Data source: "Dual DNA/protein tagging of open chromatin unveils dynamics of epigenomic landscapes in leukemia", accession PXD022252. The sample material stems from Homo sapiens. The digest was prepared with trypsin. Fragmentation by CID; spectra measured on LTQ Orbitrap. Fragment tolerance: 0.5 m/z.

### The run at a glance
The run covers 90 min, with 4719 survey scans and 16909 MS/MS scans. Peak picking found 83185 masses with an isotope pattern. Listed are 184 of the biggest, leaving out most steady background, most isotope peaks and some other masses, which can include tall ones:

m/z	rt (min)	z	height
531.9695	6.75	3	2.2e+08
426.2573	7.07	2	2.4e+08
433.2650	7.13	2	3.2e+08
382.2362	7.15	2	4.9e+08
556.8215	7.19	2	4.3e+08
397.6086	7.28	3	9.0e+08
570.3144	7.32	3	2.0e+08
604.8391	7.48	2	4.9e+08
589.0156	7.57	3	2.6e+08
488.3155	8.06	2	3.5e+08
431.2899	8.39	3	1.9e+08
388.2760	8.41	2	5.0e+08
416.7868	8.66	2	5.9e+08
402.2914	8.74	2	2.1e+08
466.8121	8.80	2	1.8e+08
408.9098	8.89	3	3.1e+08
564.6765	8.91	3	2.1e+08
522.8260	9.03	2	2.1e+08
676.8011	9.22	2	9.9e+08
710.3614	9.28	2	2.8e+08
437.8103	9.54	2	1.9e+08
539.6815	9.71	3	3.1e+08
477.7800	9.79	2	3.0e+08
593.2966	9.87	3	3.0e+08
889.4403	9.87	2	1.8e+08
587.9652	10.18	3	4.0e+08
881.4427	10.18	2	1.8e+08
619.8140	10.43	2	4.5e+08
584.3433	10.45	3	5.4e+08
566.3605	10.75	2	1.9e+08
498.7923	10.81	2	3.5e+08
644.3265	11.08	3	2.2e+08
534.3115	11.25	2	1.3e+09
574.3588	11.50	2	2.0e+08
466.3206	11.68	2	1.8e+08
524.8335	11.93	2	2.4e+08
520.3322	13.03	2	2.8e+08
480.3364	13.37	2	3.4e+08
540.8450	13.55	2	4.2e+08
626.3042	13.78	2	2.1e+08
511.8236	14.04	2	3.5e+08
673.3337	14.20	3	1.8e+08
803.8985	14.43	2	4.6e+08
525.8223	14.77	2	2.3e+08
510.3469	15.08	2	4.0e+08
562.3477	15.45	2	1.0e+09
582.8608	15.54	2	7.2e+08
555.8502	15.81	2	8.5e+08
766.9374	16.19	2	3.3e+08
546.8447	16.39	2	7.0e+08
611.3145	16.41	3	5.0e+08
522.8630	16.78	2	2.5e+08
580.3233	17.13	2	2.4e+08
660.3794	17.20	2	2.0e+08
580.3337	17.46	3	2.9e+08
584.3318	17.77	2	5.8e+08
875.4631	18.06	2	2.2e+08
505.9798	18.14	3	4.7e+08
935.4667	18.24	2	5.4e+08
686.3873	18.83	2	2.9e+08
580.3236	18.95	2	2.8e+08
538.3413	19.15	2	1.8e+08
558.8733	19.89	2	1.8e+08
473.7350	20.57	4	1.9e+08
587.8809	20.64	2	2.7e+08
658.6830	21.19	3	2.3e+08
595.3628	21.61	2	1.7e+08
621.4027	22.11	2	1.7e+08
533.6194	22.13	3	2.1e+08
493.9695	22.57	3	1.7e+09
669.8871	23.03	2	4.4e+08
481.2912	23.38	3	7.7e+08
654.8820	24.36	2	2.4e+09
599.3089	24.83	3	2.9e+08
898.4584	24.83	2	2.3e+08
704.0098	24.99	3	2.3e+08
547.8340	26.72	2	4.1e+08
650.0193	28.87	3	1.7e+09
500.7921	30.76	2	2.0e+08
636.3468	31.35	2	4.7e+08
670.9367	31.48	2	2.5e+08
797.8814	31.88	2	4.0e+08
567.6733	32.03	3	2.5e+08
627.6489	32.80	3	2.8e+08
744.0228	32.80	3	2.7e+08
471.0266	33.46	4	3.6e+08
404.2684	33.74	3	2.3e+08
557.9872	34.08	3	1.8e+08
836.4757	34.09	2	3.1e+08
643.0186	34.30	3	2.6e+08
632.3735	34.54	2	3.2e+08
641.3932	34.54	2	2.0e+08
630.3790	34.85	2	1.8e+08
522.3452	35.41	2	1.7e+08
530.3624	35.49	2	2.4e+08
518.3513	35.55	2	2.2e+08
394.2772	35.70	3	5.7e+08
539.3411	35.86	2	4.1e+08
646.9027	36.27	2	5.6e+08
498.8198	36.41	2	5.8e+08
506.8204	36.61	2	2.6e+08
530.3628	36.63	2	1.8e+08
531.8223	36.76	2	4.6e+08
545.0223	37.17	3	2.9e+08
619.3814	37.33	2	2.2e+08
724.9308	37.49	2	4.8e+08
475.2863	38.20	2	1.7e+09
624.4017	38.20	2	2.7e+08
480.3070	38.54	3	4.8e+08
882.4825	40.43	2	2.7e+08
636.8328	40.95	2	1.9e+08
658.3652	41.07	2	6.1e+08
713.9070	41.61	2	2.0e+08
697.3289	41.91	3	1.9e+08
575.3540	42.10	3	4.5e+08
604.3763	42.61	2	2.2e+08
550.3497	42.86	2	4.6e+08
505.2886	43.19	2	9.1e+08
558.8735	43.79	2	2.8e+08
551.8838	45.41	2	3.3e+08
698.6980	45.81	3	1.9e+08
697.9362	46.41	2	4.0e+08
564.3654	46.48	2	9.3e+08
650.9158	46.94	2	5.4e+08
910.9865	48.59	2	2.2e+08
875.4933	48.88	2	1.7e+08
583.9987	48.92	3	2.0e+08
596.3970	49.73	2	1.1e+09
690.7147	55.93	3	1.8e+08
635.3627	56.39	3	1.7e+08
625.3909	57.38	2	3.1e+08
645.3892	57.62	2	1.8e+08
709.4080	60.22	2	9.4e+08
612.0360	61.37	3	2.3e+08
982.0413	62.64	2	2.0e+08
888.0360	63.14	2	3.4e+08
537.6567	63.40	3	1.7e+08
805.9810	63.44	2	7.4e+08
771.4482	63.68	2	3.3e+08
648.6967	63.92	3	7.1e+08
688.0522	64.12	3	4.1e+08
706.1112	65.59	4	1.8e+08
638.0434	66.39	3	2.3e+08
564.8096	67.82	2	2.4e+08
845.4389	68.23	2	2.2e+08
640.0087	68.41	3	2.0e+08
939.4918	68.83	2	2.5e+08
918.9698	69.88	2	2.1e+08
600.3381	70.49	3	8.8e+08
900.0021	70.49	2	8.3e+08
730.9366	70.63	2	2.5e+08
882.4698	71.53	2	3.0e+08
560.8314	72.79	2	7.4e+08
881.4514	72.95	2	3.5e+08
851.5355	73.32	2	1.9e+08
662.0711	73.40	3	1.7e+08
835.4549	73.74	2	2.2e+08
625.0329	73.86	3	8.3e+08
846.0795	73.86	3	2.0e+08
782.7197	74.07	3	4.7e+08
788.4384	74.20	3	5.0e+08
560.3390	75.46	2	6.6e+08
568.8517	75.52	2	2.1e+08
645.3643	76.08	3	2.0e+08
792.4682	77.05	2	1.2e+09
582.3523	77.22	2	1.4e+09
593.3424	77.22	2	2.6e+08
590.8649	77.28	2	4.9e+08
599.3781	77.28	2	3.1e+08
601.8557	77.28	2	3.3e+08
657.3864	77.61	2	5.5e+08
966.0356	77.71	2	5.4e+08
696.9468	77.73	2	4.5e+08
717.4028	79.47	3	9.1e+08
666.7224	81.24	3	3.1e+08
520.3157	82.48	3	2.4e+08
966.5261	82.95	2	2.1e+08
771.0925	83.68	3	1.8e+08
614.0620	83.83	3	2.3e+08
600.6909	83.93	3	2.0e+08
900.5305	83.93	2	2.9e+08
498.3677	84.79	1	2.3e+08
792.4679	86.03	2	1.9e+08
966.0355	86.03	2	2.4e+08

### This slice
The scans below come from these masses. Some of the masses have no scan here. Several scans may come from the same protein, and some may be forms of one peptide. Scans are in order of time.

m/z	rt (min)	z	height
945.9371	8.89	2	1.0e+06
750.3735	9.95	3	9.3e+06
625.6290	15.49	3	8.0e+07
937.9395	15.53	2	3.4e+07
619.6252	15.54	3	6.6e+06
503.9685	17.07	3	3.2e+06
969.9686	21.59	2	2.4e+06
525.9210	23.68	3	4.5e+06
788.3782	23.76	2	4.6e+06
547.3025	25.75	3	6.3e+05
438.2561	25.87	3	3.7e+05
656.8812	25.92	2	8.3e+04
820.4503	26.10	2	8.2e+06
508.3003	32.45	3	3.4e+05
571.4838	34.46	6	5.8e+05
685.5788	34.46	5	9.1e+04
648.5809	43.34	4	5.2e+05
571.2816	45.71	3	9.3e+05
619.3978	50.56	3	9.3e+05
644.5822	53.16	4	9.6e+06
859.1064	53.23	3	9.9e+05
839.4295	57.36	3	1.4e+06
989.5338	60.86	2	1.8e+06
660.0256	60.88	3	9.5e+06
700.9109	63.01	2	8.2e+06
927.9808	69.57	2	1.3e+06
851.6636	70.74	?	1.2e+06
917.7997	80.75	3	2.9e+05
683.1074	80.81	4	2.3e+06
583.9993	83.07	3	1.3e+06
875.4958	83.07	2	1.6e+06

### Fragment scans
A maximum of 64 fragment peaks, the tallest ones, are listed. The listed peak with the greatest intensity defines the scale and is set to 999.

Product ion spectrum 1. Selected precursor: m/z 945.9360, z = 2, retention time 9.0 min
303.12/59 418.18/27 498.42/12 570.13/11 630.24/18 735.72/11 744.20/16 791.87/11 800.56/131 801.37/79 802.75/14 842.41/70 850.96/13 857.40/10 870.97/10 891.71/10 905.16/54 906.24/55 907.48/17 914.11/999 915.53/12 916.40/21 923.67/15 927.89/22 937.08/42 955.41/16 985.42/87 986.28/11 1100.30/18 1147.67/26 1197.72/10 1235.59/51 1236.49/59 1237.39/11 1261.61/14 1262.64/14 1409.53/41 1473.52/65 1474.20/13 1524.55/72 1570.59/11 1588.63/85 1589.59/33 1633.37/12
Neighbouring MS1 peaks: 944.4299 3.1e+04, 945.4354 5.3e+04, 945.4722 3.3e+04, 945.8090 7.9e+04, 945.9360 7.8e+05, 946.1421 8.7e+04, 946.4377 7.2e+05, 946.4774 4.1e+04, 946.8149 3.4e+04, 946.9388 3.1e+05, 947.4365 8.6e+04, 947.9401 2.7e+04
Annotation:
630.24: y6+
906.24: b6+
937.08: precursor-H2O++
985.42: y9+
986.28: y9+ isotope
1147.67: b8+
1570.59: b12-H2O+
1588.63: b12+
1589.59: b12+ isotope
Top hit: (+229.16)-TSPEM(+15.99)DIQNPDDGAR (near certain, 99%)

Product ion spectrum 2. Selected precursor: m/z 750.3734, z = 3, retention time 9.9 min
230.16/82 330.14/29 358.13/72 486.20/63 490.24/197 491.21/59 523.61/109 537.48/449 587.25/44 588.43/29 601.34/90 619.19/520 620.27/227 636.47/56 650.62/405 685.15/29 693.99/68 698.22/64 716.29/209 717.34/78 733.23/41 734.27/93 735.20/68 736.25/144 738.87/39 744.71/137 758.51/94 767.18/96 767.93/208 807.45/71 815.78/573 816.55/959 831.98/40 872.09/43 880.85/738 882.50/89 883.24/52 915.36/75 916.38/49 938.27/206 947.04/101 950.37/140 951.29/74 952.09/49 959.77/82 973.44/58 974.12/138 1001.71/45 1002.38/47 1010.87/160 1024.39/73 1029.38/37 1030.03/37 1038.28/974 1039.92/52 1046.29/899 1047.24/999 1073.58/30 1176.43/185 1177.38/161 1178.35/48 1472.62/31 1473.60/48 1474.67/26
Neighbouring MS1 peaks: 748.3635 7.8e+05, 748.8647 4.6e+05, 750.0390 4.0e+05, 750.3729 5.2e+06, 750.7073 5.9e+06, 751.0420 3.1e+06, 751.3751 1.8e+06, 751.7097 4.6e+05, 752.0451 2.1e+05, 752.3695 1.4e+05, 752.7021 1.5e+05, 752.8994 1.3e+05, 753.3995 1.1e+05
Annotation:
330.14: a1+
358.13: b1+
486.20: b2+
490.24: y3+
491.21: y3+ isotope
537.48: b5++
587.25: b3+
619.19: y4+
620.27: y4+ isotope
650.62: b7++
693.99: b8++
716.29: b4+
717.34: b4+ isotope
734.27: y5+
744.71: precursor-H2O+++
758.51: b9++ or y10-H2O++
767.18: y10++
815.78: b10++
831.98: y11++
880.85: b11++
882.50: y12++
950.37: y7+
951.29: y7+ isotope
973.44: b12++
1038.28: b13++
1073.58: b5+
1176.43: y9+
1177.38: y9+ isotope
Top hit: (+229.16)-QQTEK(+229.16)PESEDEWER (near certain, 99%)

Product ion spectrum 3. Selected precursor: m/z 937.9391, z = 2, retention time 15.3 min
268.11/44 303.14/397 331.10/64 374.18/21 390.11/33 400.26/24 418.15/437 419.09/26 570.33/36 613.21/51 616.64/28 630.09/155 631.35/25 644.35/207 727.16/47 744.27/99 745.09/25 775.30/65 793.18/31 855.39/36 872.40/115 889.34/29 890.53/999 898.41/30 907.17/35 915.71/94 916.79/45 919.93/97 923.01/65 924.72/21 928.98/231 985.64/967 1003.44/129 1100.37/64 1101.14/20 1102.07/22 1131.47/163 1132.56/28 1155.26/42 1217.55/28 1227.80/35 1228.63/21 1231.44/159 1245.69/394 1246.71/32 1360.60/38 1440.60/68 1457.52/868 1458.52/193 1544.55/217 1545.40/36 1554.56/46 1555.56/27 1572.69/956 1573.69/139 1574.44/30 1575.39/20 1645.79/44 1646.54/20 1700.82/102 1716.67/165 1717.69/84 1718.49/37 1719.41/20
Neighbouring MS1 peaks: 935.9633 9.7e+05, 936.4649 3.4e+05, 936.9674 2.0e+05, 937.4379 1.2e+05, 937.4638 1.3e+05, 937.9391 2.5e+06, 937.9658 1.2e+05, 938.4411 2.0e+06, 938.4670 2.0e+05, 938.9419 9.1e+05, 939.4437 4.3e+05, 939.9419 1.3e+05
Relative to scan 1, this peptide measures about 15.99 Da lighter. Recurring here: that scan's y6+ and y9+. Moved by the same mass: that scan's b6+ to 890.53, b8+ to 1131.47, b12+ to 1572.69.
Annotation:
303.14: y3+ or a1+
331.10: b1+
390.11: a2+
418.15: y4+ or b2+
613.21: y6-NH3+
630.09: y6+
644.35: b4+
727.16: y7-NH3+
744.27: y7+
745.09: y7+ isotope
775.30: b5+
855.39: y8-NH3+
872.40: y8+ or b6-H2O+
890.53: b6+
928.98: precursor-H2O++
985.64: y9+
1003.44: b7+
1100.37: y10+
1131.47: b8+
1132.56: b8+ isotope
1217.55: a9+
1231.44: y11+
1245.69: b9+
1246.71: b9+ isotope
1360.60: y12+
1457.52: y13+
1458.52: y13+ isotope
1544.55: y14+
1545.40: y14+ isotope
1554.56: b12-H2O+
1572.69: b12+
1573.69: b12+ isotope
1700.82: b14+
Top hit: (+229.16)-TSPEMDIQNPDDGAR (near certain, 99%)

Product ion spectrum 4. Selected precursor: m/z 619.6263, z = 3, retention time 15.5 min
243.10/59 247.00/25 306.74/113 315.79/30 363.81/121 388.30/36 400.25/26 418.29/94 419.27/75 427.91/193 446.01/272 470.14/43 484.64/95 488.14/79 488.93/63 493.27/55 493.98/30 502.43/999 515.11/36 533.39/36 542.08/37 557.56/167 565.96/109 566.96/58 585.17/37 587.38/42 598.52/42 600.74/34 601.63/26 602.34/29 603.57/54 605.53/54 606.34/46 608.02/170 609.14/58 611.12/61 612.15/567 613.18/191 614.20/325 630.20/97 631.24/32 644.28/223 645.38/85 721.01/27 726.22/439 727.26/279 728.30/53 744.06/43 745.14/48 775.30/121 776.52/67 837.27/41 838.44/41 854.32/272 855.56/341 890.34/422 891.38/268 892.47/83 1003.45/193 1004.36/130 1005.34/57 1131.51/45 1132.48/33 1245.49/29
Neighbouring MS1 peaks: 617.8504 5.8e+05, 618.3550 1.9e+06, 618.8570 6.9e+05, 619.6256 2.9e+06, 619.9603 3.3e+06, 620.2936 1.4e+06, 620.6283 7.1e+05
Annotation:
306.74: y6++
363.81: y7++
418.29: b2+
427.91: y8++
484.64: y9++
493.27: b7-H2O++
502.43: b7++
612.15: y6+
613.18: y6+ isotope
644.28: b4+
645.38: b4+ isotope
726.22: y7+
775.30: b5+
837.27: y8-NH3+
854.32: y8+
890.34: b6+
891.38: b6+ isotope
1003.45: b7+
1004.36: b7+ isotope
1131.51: b8+
1132.48: b8+ isotope
1245.49: b9+
Top hit: (+229.16)-TSPEMDIQNPDD(-18.01)GAR (toss-up, 45%); else (+229.16)-TSPEMDIQNPD(-18.01)DGAR (toss-up, 40%)

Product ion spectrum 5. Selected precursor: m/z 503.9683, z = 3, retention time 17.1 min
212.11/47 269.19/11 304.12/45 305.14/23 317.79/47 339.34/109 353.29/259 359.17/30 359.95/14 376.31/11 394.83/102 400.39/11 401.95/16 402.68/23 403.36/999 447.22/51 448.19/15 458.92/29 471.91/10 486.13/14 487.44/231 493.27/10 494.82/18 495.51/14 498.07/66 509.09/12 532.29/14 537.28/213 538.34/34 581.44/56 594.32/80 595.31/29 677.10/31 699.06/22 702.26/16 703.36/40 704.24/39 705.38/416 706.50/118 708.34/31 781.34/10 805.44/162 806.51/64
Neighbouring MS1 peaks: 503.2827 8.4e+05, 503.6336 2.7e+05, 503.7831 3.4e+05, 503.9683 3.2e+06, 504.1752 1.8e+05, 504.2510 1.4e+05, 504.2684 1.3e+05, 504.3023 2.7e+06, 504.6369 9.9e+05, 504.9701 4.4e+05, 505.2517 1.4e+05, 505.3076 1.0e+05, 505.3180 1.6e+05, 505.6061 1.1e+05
Annotation:
317.79: b4++
353.29: b5++
394.83: y5-NH3++
403.36: y5++
447.22: y2+
448.19: y2+ isotope
458.92: b7++
487.44: y7++
537.28: b3+
538.34: b3+ isotope
594.32: y3+
595.31: y3+ isotope
705.38: b5+
706.50: b5+ isotope
708.34: y4+
805.44: y5+
806.51: y5+ isotope
Top hit: (+229.16)-IGHPAPNFK(+229.16)A (near certain, 99%)

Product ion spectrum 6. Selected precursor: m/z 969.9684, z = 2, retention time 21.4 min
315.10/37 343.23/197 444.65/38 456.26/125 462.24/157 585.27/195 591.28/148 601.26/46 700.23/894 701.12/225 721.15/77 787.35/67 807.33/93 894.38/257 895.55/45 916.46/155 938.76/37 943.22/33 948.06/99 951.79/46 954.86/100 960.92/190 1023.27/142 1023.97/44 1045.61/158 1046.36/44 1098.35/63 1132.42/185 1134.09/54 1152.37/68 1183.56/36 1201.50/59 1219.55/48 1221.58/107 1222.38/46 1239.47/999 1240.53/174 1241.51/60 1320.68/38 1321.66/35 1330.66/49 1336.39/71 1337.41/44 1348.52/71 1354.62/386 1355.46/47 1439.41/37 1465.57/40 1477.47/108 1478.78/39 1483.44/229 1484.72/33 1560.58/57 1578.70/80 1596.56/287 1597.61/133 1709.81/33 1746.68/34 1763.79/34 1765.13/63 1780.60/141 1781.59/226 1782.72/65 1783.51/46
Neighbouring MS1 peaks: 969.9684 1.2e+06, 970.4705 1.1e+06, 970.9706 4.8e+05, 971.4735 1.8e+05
Annotation:
315.10: a1+
343.23: b1+
456.26: b2+
462.24: y4+
585.27: b3+
591.28: y5+
700.23: b4+
701.12: b4+ isotope
787.35: b5+
807.33: y7+
894.38: y8+
895.55: y8+ isotope
916.46: b6+
960.92: precursor-H2O++
1023.27: y9+
1045.61: b7+
1132.42: b8+
1152.37: y10+
1201.50: b9-H2O+
1219.55: b9+
1221.58: y11-H2O+
1239.47: y11+
1240.53: y11+ isotope
1320.68: a10+
1330.66: b10-H2O+
1336.39: y12-H2O+
1348.52: b10+
1354.62: y12+
1355.46: y12+ isotope
1465.57: y13-H2O+
1477.47: b11+
1483.44: y13+
1560.58: b12-H2O+
1578.70: b12+
1596.56: y14+
1597.61: y14+ isotope
1746.68: b14-H2O+
Top hit: (+229.16)-LLEDSEESSEETVSR (near certain, 99%)

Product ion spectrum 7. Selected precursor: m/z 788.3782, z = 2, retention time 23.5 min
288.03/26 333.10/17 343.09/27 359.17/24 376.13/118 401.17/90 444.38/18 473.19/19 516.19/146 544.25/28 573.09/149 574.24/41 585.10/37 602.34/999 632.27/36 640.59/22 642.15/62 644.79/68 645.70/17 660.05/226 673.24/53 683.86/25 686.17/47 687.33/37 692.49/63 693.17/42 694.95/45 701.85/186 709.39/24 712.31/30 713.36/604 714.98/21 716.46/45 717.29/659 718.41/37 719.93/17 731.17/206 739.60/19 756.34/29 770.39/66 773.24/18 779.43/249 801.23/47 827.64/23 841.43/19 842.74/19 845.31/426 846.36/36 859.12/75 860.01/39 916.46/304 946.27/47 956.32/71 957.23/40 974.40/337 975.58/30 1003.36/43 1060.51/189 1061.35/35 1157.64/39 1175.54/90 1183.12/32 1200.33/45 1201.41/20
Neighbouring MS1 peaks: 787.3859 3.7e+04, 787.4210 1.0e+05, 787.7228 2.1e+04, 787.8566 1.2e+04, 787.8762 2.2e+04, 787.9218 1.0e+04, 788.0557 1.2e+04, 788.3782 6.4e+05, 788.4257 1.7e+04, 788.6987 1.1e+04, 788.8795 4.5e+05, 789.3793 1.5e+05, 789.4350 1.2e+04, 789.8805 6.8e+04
Annotation:
288.03: b2+
359.17: y1-NH3+
376.13: y1+
401.17: b3+
516.19: b4+
573.09: b5+
574.24: b5+ isotope
602.34: y3+
642.15: b6-H2O+
644.79: y10++
660.05: b6+
701.85: y11++
713.36: b7-H2O+
717.29: y4+
718.41: y4+ isotope
731.17: b7+
779.43: precursor-H2O++
845.31: y5+
846.36: y5+ isotope
859.12: b8+
860.01: b8+ isotope
916.46: y6+
956.32: b9-H2O+
974.40: b9+
975.58: b9+ isotope
1003.36: y7+
1060.51: y8+
1061.35: y8+ isotope
1157.64: y9-H2O+
1175.54: y9+
1200.33: b11+
1201.41: b11+ isotope
Top hit: (+42.01)-MNLDGSAQDPEK(+229.16) (near certain, 99%)

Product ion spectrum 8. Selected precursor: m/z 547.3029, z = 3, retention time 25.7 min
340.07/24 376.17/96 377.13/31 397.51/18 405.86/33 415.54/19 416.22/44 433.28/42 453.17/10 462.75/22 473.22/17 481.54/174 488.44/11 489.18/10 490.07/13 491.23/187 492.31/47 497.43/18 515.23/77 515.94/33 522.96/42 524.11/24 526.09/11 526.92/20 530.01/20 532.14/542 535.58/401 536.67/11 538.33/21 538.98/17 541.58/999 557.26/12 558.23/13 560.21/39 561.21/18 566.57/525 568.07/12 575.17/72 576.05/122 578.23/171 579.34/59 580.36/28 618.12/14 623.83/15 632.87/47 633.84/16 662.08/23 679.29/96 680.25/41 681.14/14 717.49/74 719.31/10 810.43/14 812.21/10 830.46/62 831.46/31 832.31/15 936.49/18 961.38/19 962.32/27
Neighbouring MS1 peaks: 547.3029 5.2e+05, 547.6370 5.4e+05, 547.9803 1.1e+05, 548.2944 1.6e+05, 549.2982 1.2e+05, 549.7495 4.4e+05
Annotation:
376.17: y1+
377.13: y1+ isotope
405.86: y5++
481.54: b7++
491.23: y2+
492.31: y2+ isotope
532.14: b8++
538.33: y8-H2O++
541.58: precursor-H2O+++
560.21: y3-H2O+
561.21: y3-H2O+ isotope
566.57: b9-H2O++
575.17: b9++
578.23: y3+
579.34: y3+ isotope
632.87: b10++
679.29: y4+
680.25: y4+ isotope
830.46: b6+
831.46: b6+ isotope
Top hit: (+229.16)-TESAVLMTSDK(+229.16) (near certain, 99%)

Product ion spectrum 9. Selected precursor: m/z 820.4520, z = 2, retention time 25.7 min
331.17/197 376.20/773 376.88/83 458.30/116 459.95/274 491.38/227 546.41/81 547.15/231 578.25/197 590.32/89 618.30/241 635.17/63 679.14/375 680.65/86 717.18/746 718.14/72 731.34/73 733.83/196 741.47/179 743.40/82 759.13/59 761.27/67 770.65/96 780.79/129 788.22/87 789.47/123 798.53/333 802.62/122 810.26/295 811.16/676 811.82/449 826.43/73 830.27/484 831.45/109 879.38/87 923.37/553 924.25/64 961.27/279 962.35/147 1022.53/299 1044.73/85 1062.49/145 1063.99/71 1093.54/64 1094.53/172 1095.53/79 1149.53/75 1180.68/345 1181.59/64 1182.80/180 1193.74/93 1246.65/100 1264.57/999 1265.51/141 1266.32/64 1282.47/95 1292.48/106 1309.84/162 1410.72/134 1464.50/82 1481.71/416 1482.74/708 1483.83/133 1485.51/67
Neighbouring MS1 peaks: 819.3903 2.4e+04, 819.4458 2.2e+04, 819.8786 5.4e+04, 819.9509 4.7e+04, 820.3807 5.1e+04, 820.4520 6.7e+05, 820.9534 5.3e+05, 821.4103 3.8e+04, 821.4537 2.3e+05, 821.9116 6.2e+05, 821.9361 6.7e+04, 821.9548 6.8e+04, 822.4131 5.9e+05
The same neutral mass as scan 8, in a different charge state and at about the same time. The peaks in common include scan 8's b6+, y1+, y2+, y3+ and y4+.
Annotation:
331.17: b1+
376.20: y1+
459.95: b2+
491.38: y2+
547.15: b3+
578.25: y3+
590.32: a4+
618.30: b4+
679.14: y4+
717.18: b5+
718.14: b5+ isotope
810.26: y5+
811.16: precursor-H2O++
830.27: b6+
831.45: b6+ isotope
923.37: y6+
924.25: y6+ isotope
961.27: b7+
962.35: b7+ isotope
1022.53: y7+
1062.49: b8+
1093.54: y8+
1149.53: b9+
1180.68: y9+
1181.59: y9+ isotope
1246.65: b10-H2O+
1264.57: b10+
1265.51: b10+ isotope
1292.48: y10-NH3+
Top hit: (+229.16)-TESAVLMTSDK(+229.16) (near certain, 99%)

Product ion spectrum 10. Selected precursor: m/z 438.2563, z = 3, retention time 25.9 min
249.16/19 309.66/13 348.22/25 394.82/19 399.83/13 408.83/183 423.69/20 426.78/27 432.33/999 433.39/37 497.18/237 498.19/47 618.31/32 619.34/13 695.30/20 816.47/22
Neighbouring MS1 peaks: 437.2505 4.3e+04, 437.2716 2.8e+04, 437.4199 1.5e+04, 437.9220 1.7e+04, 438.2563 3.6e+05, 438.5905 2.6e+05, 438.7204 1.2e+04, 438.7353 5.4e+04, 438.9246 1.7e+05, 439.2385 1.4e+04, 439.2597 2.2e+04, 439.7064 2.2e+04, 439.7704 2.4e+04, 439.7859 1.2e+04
Annotation:
348.22: y7++
408.83: b5++
432.33: precursor-H2O+++
497.18: y5+
498.19: y5+ isotope
618.31: b3+
619.34: b3+ isotope
695.30: y7+
816.47: b5+
Top hit: (+229.16)-IFQPTPPGAR (very likely, 90%)

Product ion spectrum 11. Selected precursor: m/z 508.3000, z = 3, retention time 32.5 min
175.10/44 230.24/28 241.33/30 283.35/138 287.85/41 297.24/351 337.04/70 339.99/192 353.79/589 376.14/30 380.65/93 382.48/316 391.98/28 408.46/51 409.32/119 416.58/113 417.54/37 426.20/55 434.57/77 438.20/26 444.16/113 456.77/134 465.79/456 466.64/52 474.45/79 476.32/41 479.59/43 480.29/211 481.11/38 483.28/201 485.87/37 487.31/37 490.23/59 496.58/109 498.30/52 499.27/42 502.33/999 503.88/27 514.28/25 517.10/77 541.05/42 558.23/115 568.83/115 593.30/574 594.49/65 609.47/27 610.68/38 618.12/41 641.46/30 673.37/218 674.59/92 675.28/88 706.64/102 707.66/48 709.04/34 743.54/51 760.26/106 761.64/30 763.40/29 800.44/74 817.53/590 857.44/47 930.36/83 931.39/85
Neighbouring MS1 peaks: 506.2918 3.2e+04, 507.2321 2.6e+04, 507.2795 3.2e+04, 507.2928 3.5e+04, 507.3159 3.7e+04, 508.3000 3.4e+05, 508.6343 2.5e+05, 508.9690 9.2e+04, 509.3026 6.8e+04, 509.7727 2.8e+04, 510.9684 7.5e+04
Annotation:
175.10: y1+
297.24: b3++
353.79: b4++
380.65: y7++
382.48: b5++
409.32: y8++
444.16: y4+
456.77: y9-H2O++
465.79: y9++
480.29: b2+
481.11: b2+ isotope
483.28: b7++
502.33: precursor-H2O+++
558.23: y5+
568.83: b9++
593.30: b3+
594.49: b3+ isotope
673.37: y6+
675.28: b11++
706.64: b4+
707.66: b4+ isotope
760.26: y7+
763.40: b5+
817.53: y8+
930.36: y9+
Top hit: (+229.16)-HLLLGSDNGVIR (near certain, 99%)

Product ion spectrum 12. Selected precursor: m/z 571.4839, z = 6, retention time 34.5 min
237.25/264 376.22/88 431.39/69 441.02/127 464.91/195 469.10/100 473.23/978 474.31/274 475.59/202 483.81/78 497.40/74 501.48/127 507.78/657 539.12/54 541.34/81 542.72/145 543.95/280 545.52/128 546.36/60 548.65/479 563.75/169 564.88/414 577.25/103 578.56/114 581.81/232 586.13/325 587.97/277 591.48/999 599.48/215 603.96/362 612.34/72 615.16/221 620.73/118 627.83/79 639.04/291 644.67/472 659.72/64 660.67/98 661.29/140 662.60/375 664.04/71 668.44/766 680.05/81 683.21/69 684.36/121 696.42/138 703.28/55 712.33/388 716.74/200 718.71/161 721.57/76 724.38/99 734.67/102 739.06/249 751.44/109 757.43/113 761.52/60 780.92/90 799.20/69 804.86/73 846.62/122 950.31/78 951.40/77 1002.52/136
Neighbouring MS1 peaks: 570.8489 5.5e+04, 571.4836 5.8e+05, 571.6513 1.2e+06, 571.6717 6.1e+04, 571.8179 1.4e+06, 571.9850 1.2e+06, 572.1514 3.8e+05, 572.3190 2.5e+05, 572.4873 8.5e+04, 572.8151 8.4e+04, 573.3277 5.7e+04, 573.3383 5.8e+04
Annotation:
237.25: y2++
376.22: y1+
473.23: y2+
474.31: y2+ isotope
548.65: b9++
578.56: y10++
627.83: y11++
696.42: b12++
757.43: y5-NH3+
846.62: b15++
Top hit: (+229.16)-ALQRPSAAAPQAENGPAAAPAVAAPAATEAPK(+229.16) (very likely, 90%)

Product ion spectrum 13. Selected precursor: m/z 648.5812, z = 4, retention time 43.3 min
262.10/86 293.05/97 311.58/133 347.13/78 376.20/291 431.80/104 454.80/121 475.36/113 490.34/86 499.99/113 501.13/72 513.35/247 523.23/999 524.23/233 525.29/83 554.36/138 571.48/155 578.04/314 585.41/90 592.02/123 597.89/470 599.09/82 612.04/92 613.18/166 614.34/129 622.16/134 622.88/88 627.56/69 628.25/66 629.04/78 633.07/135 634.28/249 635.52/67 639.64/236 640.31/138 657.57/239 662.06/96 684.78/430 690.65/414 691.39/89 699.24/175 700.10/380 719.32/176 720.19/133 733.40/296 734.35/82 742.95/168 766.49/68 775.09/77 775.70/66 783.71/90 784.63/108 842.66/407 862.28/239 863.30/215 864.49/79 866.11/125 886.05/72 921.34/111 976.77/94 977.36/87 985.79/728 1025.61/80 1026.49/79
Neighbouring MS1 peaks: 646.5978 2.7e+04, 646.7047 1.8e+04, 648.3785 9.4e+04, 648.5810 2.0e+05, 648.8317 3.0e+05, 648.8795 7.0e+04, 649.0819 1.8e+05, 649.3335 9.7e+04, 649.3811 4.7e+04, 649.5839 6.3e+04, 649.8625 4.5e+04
Annotation:
262.10: y2++
311.58: y3++
347.13: y4++
376.20: y1+
454.80: y6++
490.34: y7++
523.23: y2+
524.23: y2+ isotope
554.36: y8++
597.89: y9++
634.28: b4+
699.24: b10++
719.32: y11++
733.40: b5+
734.35: b5+ isotope
742.95: b11++
842.66: b13++
886.05: b14++
985.79: b16++
1025.61: b7+
Top hit: (+229.16)-GLAYVEYENESQASQAVM(+15.99)K(+229.16) (near certain, 99%)

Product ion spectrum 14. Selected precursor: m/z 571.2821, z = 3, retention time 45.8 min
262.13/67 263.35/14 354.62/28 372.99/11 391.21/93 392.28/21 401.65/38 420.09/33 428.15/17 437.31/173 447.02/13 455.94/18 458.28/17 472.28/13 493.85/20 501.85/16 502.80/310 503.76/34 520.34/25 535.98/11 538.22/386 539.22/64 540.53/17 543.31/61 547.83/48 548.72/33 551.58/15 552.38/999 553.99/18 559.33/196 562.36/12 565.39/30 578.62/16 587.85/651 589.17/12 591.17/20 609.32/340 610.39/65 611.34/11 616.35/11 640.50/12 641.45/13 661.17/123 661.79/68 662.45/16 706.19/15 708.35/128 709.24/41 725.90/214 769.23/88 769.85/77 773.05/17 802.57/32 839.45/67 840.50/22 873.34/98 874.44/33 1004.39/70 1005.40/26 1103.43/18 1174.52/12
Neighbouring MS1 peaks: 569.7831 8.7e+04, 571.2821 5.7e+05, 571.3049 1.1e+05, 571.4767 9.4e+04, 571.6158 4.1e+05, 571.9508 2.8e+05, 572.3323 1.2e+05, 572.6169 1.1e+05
Annotation:
262.13: y2+
354.62: y6++
391.21: y3+
392.28: y3+ isotope
420.09: y7++
437.31: b7++
502.80: b8++
538.22: y4+
539.22: y4+ isotope
543.31: b9-H2O++
552.38: b9++
565.39: precursor-H2O+++
587.85: b10++
591.17: y5-H2O+
609.32: y5+
610.39: y5+ isotope
661.17: b11++
708.35: y6+
709.24: y6+ isotope
725.90: b12++
769.23: b13++
839.45: y7+
840.50: y7+ isotope
873.34: b7+
874.44: b7+ isotope
1004.39: b8+
1005.40: b8+ isotope
1174.52: b10+
Top hit: (+229.16)-GMPTGEAMVAFESR (near certain, 99%)

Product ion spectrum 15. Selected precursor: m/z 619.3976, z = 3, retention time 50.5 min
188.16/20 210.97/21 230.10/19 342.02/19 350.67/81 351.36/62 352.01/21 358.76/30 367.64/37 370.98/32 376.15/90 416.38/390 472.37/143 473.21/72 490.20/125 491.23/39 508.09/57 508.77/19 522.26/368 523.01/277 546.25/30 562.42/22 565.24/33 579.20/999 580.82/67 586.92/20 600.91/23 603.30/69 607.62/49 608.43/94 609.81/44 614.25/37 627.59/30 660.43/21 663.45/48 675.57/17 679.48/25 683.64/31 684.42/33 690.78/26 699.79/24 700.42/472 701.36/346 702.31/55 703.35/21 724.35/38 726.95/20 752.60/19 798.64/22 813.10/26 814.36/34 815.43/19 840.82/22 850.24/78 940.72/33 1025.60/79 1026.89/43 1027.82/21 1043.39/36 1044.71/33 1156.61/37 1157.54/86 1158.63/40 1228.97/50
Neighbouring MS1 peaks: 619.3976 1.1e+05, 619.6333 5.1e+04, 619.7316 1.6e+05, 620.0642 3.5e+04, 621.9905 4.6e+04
Annotation:
350.67: y4++
358.76: b2++
376.15: y1+
416.38: b3++
472.37: y2-H2O+ or b4++
490.20: y2+
491.23: y2+ isotope
522.26: b5++
579.20: b6++
603.30: y3+
700.42: y4+
814.36: b3-NH3+
815.43: b3-NH3+ isotope
1156.61: b6+
Top hit: (+229.16)-K(+229.16)EDIVIPLNK(+229.16) (near certain, 99%)

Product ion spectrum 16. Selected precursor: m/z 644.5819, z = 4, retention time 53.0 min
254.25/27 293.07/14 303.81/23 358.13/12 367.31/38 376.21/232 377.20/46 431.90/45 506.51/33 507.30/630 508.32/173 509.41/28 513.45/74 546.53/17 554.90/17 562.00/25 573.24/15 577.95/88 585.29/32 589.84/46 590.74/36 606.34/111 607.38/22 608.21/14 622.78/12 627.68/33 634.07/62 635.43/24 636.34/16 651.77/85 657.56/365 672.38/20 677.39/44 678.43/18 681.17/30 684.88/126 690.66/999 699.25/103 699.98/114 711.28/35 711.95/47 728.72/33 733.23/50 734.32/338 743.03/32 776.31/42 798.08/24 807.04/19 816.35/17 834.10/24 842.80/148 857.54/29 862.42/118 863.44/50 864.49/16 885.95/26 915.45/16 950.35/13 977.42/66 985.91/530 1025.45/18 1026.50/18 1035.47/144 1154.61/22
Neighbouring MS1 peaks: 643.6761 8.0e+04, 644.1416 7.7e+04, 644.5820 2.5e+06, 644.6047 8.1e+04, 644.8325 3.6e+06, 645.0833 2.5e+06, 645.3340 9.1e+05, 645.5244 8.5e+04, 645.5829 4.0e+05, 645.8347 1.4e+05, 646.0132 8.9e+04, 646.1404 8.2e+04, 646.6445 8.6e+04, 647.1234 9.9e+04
Against scan 13, this peptide measures about 16.00 Da lighter. The peaks in common include scan 13's b7+, b10++, b11++, b13++, b14++, b16++ and y1+. Shifted by that mass, divided by the ion's charge: that scan's y2+ to 507.30, y2++ to 254.25, y3++ to 303.81, y9++ to 589.84, y11++ to 711.28.
Annotation:
254.25: y2++
303.81: y3++
376.21: y1+
377.20: y1+ isotope
507.30: y2+
508.32: y2+ isotope
577.95: b8++
589.84: y9++
606.34: y3+
607.38: y3+ isotope
677.39: y4+
678.43: y4+ isotope
699.25: b10++
711.28: y11++
743.03: b11++
842.80: b13++
857.54: y13++
862.42: b6+
863.44: b6+ isotope
885.95: b14++
985.91: b16++
1025.45: b7+
1035.47: b17++
1154.61: b8+
Top hit: (+229.16)-GLAYVEYENESQASQAVMK(+229.16) (near certain, 99%)

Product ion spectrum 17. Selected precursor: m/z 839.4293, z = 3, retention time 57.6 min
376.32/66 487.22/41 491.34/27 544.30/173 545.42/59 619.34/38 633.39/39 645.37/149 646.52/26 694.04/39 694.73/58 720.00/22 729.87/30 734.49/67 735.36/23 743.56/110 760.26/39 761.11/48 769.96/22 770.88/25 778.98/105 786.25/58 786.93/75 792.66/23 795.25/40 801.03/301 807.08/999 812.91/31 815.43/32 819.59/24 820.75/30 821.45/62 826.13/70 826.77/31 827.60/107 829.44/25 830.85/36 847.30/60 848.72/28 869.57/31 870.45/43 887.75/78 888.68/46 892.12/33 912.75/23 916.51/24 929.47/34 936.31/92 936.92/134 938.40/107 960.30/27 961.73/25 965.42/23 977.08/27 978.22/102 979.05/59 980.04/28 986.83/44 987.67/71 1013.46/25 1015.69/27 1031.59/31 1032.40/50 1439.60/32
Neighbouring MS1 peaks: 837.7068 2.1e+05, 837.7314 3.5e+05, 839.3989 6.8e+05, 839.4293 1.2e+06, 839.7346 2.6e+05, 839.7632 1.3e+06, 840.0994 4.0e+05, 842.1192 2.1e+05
Annotation:
376.32: y1+
487.22: b2+
544.30: y3+
545.42: y3+ isotope
645.37: y4+
646.52: y4+ isotope
729.87: b12-H3PO4++
743.56: b11++
760.26: y5+
778.98: b12++
807.08: precursor-H3PO4+++
821.45: y13++
829.44: y6-H2O+
887.75: b15-H3PO4++
936.92: b15++
938.40: y15++ or b16-H3PO4++
978.22: b16-H2O++
1031.59: y8+
Top hit: (+229.16)-TRPGSFQSLS(+79.97)DALSDTPAK(+229.16) (likely, 70%); else (+229.16)-TRPGSFQS(+79.97)LSDALSDTPAK(+229.16) (long shot, 15%)

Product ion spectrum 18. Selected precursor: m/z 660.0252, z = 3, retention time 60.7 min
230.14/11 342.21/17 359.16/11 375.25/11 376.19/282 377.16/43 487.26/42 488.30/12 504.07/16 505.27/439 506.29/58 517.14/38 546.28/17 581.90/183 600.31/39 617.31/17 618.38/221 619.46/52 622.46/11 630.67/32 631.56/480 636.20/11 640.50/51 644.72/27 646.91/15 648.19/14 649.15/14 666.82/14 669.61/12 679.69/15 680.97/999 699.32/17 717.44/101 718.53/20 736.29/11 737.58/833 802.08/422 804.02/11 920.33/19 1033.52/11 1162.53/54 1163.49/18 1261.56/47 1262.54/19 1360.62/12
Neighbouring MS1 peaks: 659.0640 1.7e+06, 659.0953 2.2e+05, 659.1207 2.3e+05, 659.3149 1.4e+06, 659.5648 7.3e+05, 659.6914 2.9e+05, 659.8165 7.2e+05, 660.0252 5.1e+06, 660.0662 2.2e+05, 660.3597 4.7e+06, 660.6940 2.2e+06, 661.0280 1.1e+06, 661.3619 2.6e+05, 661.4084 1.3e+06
Annotation:
376.19: y1+
377.16: y1+ isotope
487.26: y2-H2O+
505.27: y2+
506.29: y2+ isotope
517.14: b7++
581.90: b8++
600.31: y3-H2O+
618.38: y3+
619.46: y3+ isotope
631.56: b9++
680.97: b10++
717.44: y4+
718.53: y4+ isotope
737.58: b11++
802.08: b12++
920.33: b6+
1162.53: b8+
1163.49: b8+ isotope
1261.56: b9+
1262.54: b9+ isotope
1360.62: b10+
Top hit: (+229.16)-EETDTDLEVVLEK(+229.16) (near certain, 99%)

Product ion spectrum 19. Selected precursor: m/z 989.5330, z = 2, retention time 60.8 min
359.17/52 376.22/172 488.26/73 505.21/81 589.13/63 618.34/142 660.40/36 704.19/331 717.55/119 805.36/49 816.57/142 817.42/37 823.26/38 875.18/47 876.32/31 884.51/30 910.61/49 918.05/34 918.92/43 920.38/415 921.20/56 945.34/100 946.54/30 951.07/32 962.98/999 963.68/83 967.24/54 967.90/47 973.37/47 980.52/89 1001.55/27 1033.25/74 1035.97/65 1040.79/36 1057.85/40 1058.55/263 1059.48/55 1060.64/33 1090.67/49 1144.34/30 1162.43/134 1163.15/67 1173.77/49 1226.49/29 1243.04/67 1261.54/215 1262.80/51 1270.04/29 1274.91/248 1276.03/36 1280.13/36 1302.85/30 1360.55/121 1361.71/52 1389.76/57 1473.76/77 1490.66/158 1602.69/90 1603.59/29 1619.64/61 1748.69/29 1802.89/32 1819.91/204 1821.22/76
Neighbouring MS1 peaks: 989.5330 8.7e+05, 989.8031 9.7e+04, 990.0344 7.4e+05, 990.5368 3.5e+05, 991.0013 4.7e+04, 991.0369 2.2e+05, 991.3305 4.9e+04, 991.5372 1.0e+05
The same neutral mass as scan 18, at another charge and at about the same time. Shared peaks include scan 18's b6+, b8+, b9+, b10+, y1+, y2+, y3+ and y4+.
Annotation:
376.22: y1+
505.21: y2+
589.13: b3+
618.34: y3+
704.19: b4+
717.55: y4+
805.36: b5+
816.57: y5+
817.42: y5+ isotope
920.38: b6+
921.20: b6+ isotope
945.34: y6+
946.54: y6+ isotope
980.52: precursor-H2O++
1033.25: b7+
1058.55: y7+
1059.48: y7+ isotope
1144.34: b8-H2O+
1162.43: b8+
1173.77: y8+
1261.54: b9+
1274.91: y9+
1276.03: y9+ isotope
1360.55: b10+
1361.71: b10+ isotope
1389.76: y10+
1490.66: y11+
1602.69: b12+
1603.59: b12+ isotope
1619.64: y12+
Top hit: (+229.16)-EETDTDLEVVLEK(+229.16) (near certain, 99%)

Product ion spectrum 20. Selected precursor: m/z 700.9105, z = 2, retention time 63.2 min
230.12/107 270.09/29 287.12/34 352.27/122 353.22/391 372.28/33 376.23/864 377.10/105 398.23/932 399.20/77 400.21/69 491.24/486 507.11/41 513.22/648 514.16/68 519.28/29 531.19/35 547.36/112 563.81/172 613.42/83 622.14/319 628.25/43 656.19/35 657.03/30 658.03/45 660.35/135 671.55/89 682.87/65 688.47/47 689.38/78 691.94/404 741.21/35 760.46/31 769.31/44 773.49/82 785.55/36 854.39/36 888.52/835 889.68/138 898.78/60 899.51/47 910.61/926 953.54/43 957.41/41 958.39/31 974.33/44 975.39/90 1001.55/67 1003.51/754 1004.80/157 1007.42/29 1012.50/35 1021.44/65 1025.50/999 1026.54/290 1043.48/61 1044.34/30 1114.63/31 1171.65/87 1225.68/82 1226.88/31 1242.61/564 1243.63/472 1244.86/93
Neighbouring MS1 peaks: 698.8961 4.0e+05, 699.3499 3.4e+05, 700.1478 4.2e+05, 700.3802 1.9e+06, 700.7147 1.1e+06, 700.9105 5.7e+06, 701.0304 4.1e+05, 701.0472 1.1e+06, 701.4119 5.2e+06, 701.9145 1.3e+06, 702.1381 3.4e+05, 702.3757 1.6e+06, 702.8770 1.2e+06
Annotation:
287.12: b1+
372.28: a2+
376.23: y1+
377.10: y1+ isotope
400.21: b2+
513.22: y2+
514.16: y2+ isotope
519.28: a3+
547.36: b3+
628.25: y3+
660.35: b4+
691.94: precursor-H2O++
773.49: b5+
854.39: y5+
888.52: b6+
889.68: b6+ isotope
1001.55: y6+
1007.42: b7-H2O+
1025.50: b7+
1026.54: b7+ isotope
1114.63: y7+
Top hit: (+229.16)-GLFIIDDK(+229.16) + a sodium ion in place of a proton (+21.982 Da) (site open) (very likely, 90%)

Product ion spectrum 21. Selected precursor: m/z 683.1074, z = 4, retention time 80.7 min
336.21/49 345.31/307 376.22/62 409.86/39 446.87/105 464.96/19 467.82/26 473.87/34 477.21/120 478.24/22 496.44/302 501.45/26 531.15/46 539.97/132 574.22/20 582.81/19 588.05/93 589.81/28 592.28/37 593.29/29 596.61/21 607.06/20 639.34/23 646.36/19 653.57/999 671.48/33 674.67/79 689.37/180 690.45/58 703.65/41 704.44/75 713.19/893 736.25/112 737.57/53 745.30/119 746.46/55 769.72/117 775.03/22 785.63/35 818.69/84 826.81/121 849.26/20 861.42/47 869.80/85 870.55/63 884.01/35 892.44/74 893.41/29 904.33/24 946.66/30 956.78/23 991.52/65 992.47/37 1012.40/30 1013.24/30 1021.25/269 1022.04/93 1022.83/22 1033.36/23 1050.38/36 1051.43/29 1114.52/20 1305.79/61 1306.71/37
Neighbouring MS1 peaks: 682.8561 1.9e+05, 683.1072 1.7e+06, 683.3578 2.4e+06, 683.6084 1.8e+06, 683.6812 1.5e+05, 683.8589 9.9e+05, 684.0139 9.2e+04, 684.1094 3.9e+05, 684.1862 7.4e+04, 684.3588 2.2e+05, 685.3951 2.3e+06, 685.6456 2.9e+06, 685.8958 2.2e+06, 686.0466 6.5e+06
Annotation:
345.31: b1+ or y4++
376.22: y1+
446.87: b6++
477.21: y2+
478.24: y2+ isotope
496.44: b7++
592.28: y3+
646.36: b4+
653.57: b10++
689.37: y4+
690.45: y4+ isotope
713.19: y10++
745.30: b5+
746.46: b5+ isotope
769.72: y11++
826.81: b13++ or y12++
869.80: y13++
946.66: y6+
991.52: b7+
992.47: b7+ isotope
1021.25: b16++
1305.79: b10+
1306.71: b10+ isotope
Top hit: (+229.16)-DSITVFVSNLPYSMQEPDTK(+229.16) (near certain, 99%)

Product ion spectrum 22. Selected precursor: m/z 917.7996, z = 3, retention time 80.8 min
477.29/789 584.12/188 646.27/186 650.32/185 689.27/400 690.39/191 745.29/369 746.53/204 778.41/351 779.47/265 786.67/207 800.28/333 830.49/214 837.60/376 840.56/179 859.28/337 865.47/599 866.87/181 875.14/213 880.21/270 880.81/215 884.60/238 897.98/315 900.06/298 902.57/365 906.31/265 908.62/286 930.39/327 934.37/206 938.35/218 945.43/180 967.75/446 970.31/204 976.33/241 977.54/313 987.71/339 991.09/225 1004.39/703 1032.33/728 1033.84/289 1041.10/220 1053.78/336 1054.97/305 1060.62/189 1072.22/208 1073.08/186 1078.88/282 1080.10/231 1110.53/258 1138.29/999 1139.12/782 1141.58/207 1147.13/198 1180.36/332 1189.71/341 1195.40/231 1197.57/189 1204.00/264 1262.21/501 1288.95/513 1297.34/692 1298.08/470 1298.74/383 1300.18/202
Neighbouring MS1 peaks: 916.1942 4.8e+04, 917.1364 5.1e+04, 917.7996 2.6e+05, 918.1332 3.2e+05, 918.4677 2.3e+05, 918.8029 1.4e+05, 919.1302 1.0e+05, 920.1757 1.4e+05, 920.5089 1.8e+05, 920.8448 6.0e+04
Annotation:
477.29: y2+
646.27: b4+
689.27: y4+
690.39: y4+ isotope
745.29: b5+
837.60: y12++
840.56: y5+
880.81: y13++
930.39: y14++
1004.39: y15++
1032.33: b16++
1053.78: y16++
1138.29: b18++
1204.00: y19++
Top hit: (+229.16)-DSITVFVSNLPYSMQEPDTK(+229.16) with a sodium ion in place of a proton (+21.982 Da); the site is not settled (toss-up, 40%)

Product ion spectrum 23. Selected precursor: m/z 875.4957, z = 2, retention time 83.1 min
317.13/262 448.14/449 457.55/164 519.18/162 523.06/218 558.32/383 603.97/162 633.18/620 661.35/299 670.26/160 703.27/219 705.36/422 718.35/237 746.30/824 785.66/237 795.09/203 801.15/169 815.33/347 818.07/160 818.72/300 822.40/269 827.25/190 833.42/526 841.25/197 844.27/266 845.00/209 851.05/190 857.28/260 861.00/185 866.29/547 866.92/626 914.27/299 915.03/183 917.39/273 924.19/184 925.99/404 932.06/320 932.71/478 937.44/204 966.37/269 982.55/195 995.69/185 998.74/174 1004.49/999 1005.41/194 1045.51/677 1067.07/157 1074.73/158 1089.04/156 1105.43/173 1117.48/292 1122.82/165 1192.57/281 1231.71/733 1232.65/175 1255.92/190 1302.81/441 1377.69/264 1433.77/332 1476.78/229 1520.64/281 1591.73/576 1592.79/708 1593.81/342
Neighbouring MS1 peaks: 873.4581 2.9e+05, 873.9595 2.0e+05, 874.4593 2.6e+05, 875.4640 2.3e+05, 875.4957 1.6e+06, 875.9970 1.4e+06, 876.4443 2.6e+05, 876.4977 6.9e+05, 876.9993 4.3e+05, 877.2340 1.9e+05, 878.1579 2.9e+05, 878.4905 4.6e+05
Annotation:
317.13: b1+
448.14: b2+
519.18: b3+
558.32: y5+
633.18: b4+
705.36: y6+
718.35: a5+
746.30: b5+
815.33: b6-H2O+
818.72: y7+
833.42: b6+
866.92: precursor-H2O++
917.39: y8+
932.71: b7+
1004.49: y9+
1005.41: y9+ isotope
1045.51: b8+
1117.48: y10+
1192.57: b9+
1231.71: y11+
1302.81: y12+
1377.69: b11+
1433.77: y13+
1476.78: b12+
Top hit: (+229.16)-SMANLSVLFGQVVR (near certain, 99%)

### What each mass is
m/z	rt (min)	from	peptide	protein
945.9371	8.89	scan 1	(+229.16)-TSPEM(+15.99)DIQNPDDGAR	MKI67
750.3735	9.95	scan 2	(+229.16)-QQTEK(+229.16)PESEDEWER	DHX16
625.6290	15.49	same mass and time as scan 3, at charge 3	(+229.16)-TSPEMDIQNPDDGAR	MKI67
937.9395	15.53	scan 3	(+229.16)-TSPEMDIQNPDDGAR	MKI67
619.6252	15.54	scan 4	(+229.16)-TSPEMDIQNPDD(-18.01)GAR (site uncertain)	MKI67
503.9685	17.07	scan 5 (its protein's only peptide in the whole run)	(+229.16)-IGHPAPNFK(+229.16)A	PRDX1 (rests on one peptide)
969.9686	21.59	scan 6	(+229.16)-LLEDSEESSEETVSR	DHX16
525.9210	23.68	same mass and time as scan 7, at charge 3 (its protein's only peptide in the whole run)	(+42.01)-MNLDGSAQDPEK(+229.16)	RFESD (rests on one peptide)
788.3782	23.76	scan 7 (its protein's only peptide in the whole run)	(+42.01)-MNLDGSAQDPEK(+229.16)	RFESD (rests on one peptide)
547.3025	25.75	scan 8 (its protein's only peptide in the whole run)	(+229.16)-TESAVLMTSDK(+229.16)	NR2C1 (rests on one peptide)
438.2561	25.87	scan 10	(+229.16)-IFQPTPPGAR	DHX16
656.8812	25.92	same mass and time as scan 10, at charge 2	(+229.16)-IFQPTPPGAR	DHX16
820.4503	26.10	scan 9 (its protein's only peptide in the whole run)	(+229.16)-TESAVLMTSDK(+229.16)	NR2C1 (rests on one peptide)
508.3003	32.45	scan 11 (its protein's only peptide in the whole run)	(+229.16)-HLLLGSDNGVIR	WDR81 (rests on one peptide)
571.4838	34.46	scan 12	(+229.16)-ALQRPSAAAPQAENGPAAAPAVAAPAATEAPK(+229.16)	SART3
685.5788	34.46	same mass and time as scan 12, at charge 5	(+229.16)-ALQRPSAAAPQAENGPAAAPAVAAPAATEAPK(+229.16)	SART3
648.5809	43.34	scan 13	(+229.16)-GLAYVEYENESQASQAVM(+15.99)K(+229.16)	SART3
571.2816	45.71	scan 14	(+229.16)-GMPTGEAMVAFESR	RBM12
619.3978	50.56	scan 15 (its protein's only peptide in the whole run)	(+229.16)-K(+229.16)EDIVIPLNK(+229.16)	C9orf85 (rests on one peptide)
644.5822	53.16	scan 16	(+229.16)-GLAYVEYENESQASQAVMK(+229.16)	SART3
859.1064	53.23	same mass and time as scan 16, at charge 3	(+229.16)-GLAYVEYENESQASQAVMK(+229.16)	SART3
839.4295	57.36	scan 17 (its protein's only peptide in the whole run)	(+229.16)-TRPGSFQSLS(+79.97)DALSDTPAK(+229.16) (site uncertain)	VIPAS39 (rests on one peptide)
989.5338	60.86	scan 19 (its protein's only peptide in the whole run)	(+229.16)-EETDTDLEVVLEK(+229.16)	KNOP1 (rests on one peptide)
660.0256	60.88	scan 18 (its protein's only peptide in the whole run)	(+229.16)-EETDTDLEVVLEK(+229.16)	KNOP1 (rests on one peptide)
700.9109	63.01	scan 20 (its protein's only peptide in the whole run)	(+229.16)-GLFIIDDK(+229.16) with a sodium ion in place of a proton (+21.982 Da); the site is not settled	PRDX1 (or a close relative) (rests on one peptide)
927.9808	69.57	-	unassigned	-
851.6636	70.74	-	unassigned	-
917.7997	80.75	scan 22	(+229.16)-DSITVFVSNLPYSMQEPDTK(+229.16) with a sodium ion in place of a proton (+21.982 Da); the site is not settled (only a guess)	SART3, if the peptide is right
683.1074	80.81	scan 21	(+229.16)-DSITVFVSNLPYSMQEPDTK(+229.16)	SART3
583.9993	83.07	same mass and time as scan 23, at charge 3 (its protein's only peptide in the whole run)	(+229.16)-SMANLSVLFGQVVR	ABCB8 (rests on one peptide)
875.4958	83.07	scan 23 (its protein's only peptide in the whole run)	(+229.16)-SMANLSVLFGQVVR	ABCB8 (rests on one peptide)

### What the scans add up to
- Scans 2, 6 and 10: 3 peptides of Pre-mRNA-splicing factor ATP-dependent RNA helicase DHX16 (DHX16, O60231). These scans cover residues 99-113, 153-166 and 659-668 of its 1041 residues.
- Scans 5 and 20: 2 peptides of Peroxiredoxin-1 (PRDX1, Q06830). These scans cover residues 8-17 and 129-136 of its 199 residues. 1 of the peptides could also come from a close relative.
- Scans 12, 13, 16 and 21: 3 peptides of Spliceosome associated factor 3, U4/U6 recycling protein (SART3, Q15020). These scans cover residues 702-721, 842-860 and 919-950 of its 963 residues. Scan 22 may belong here too.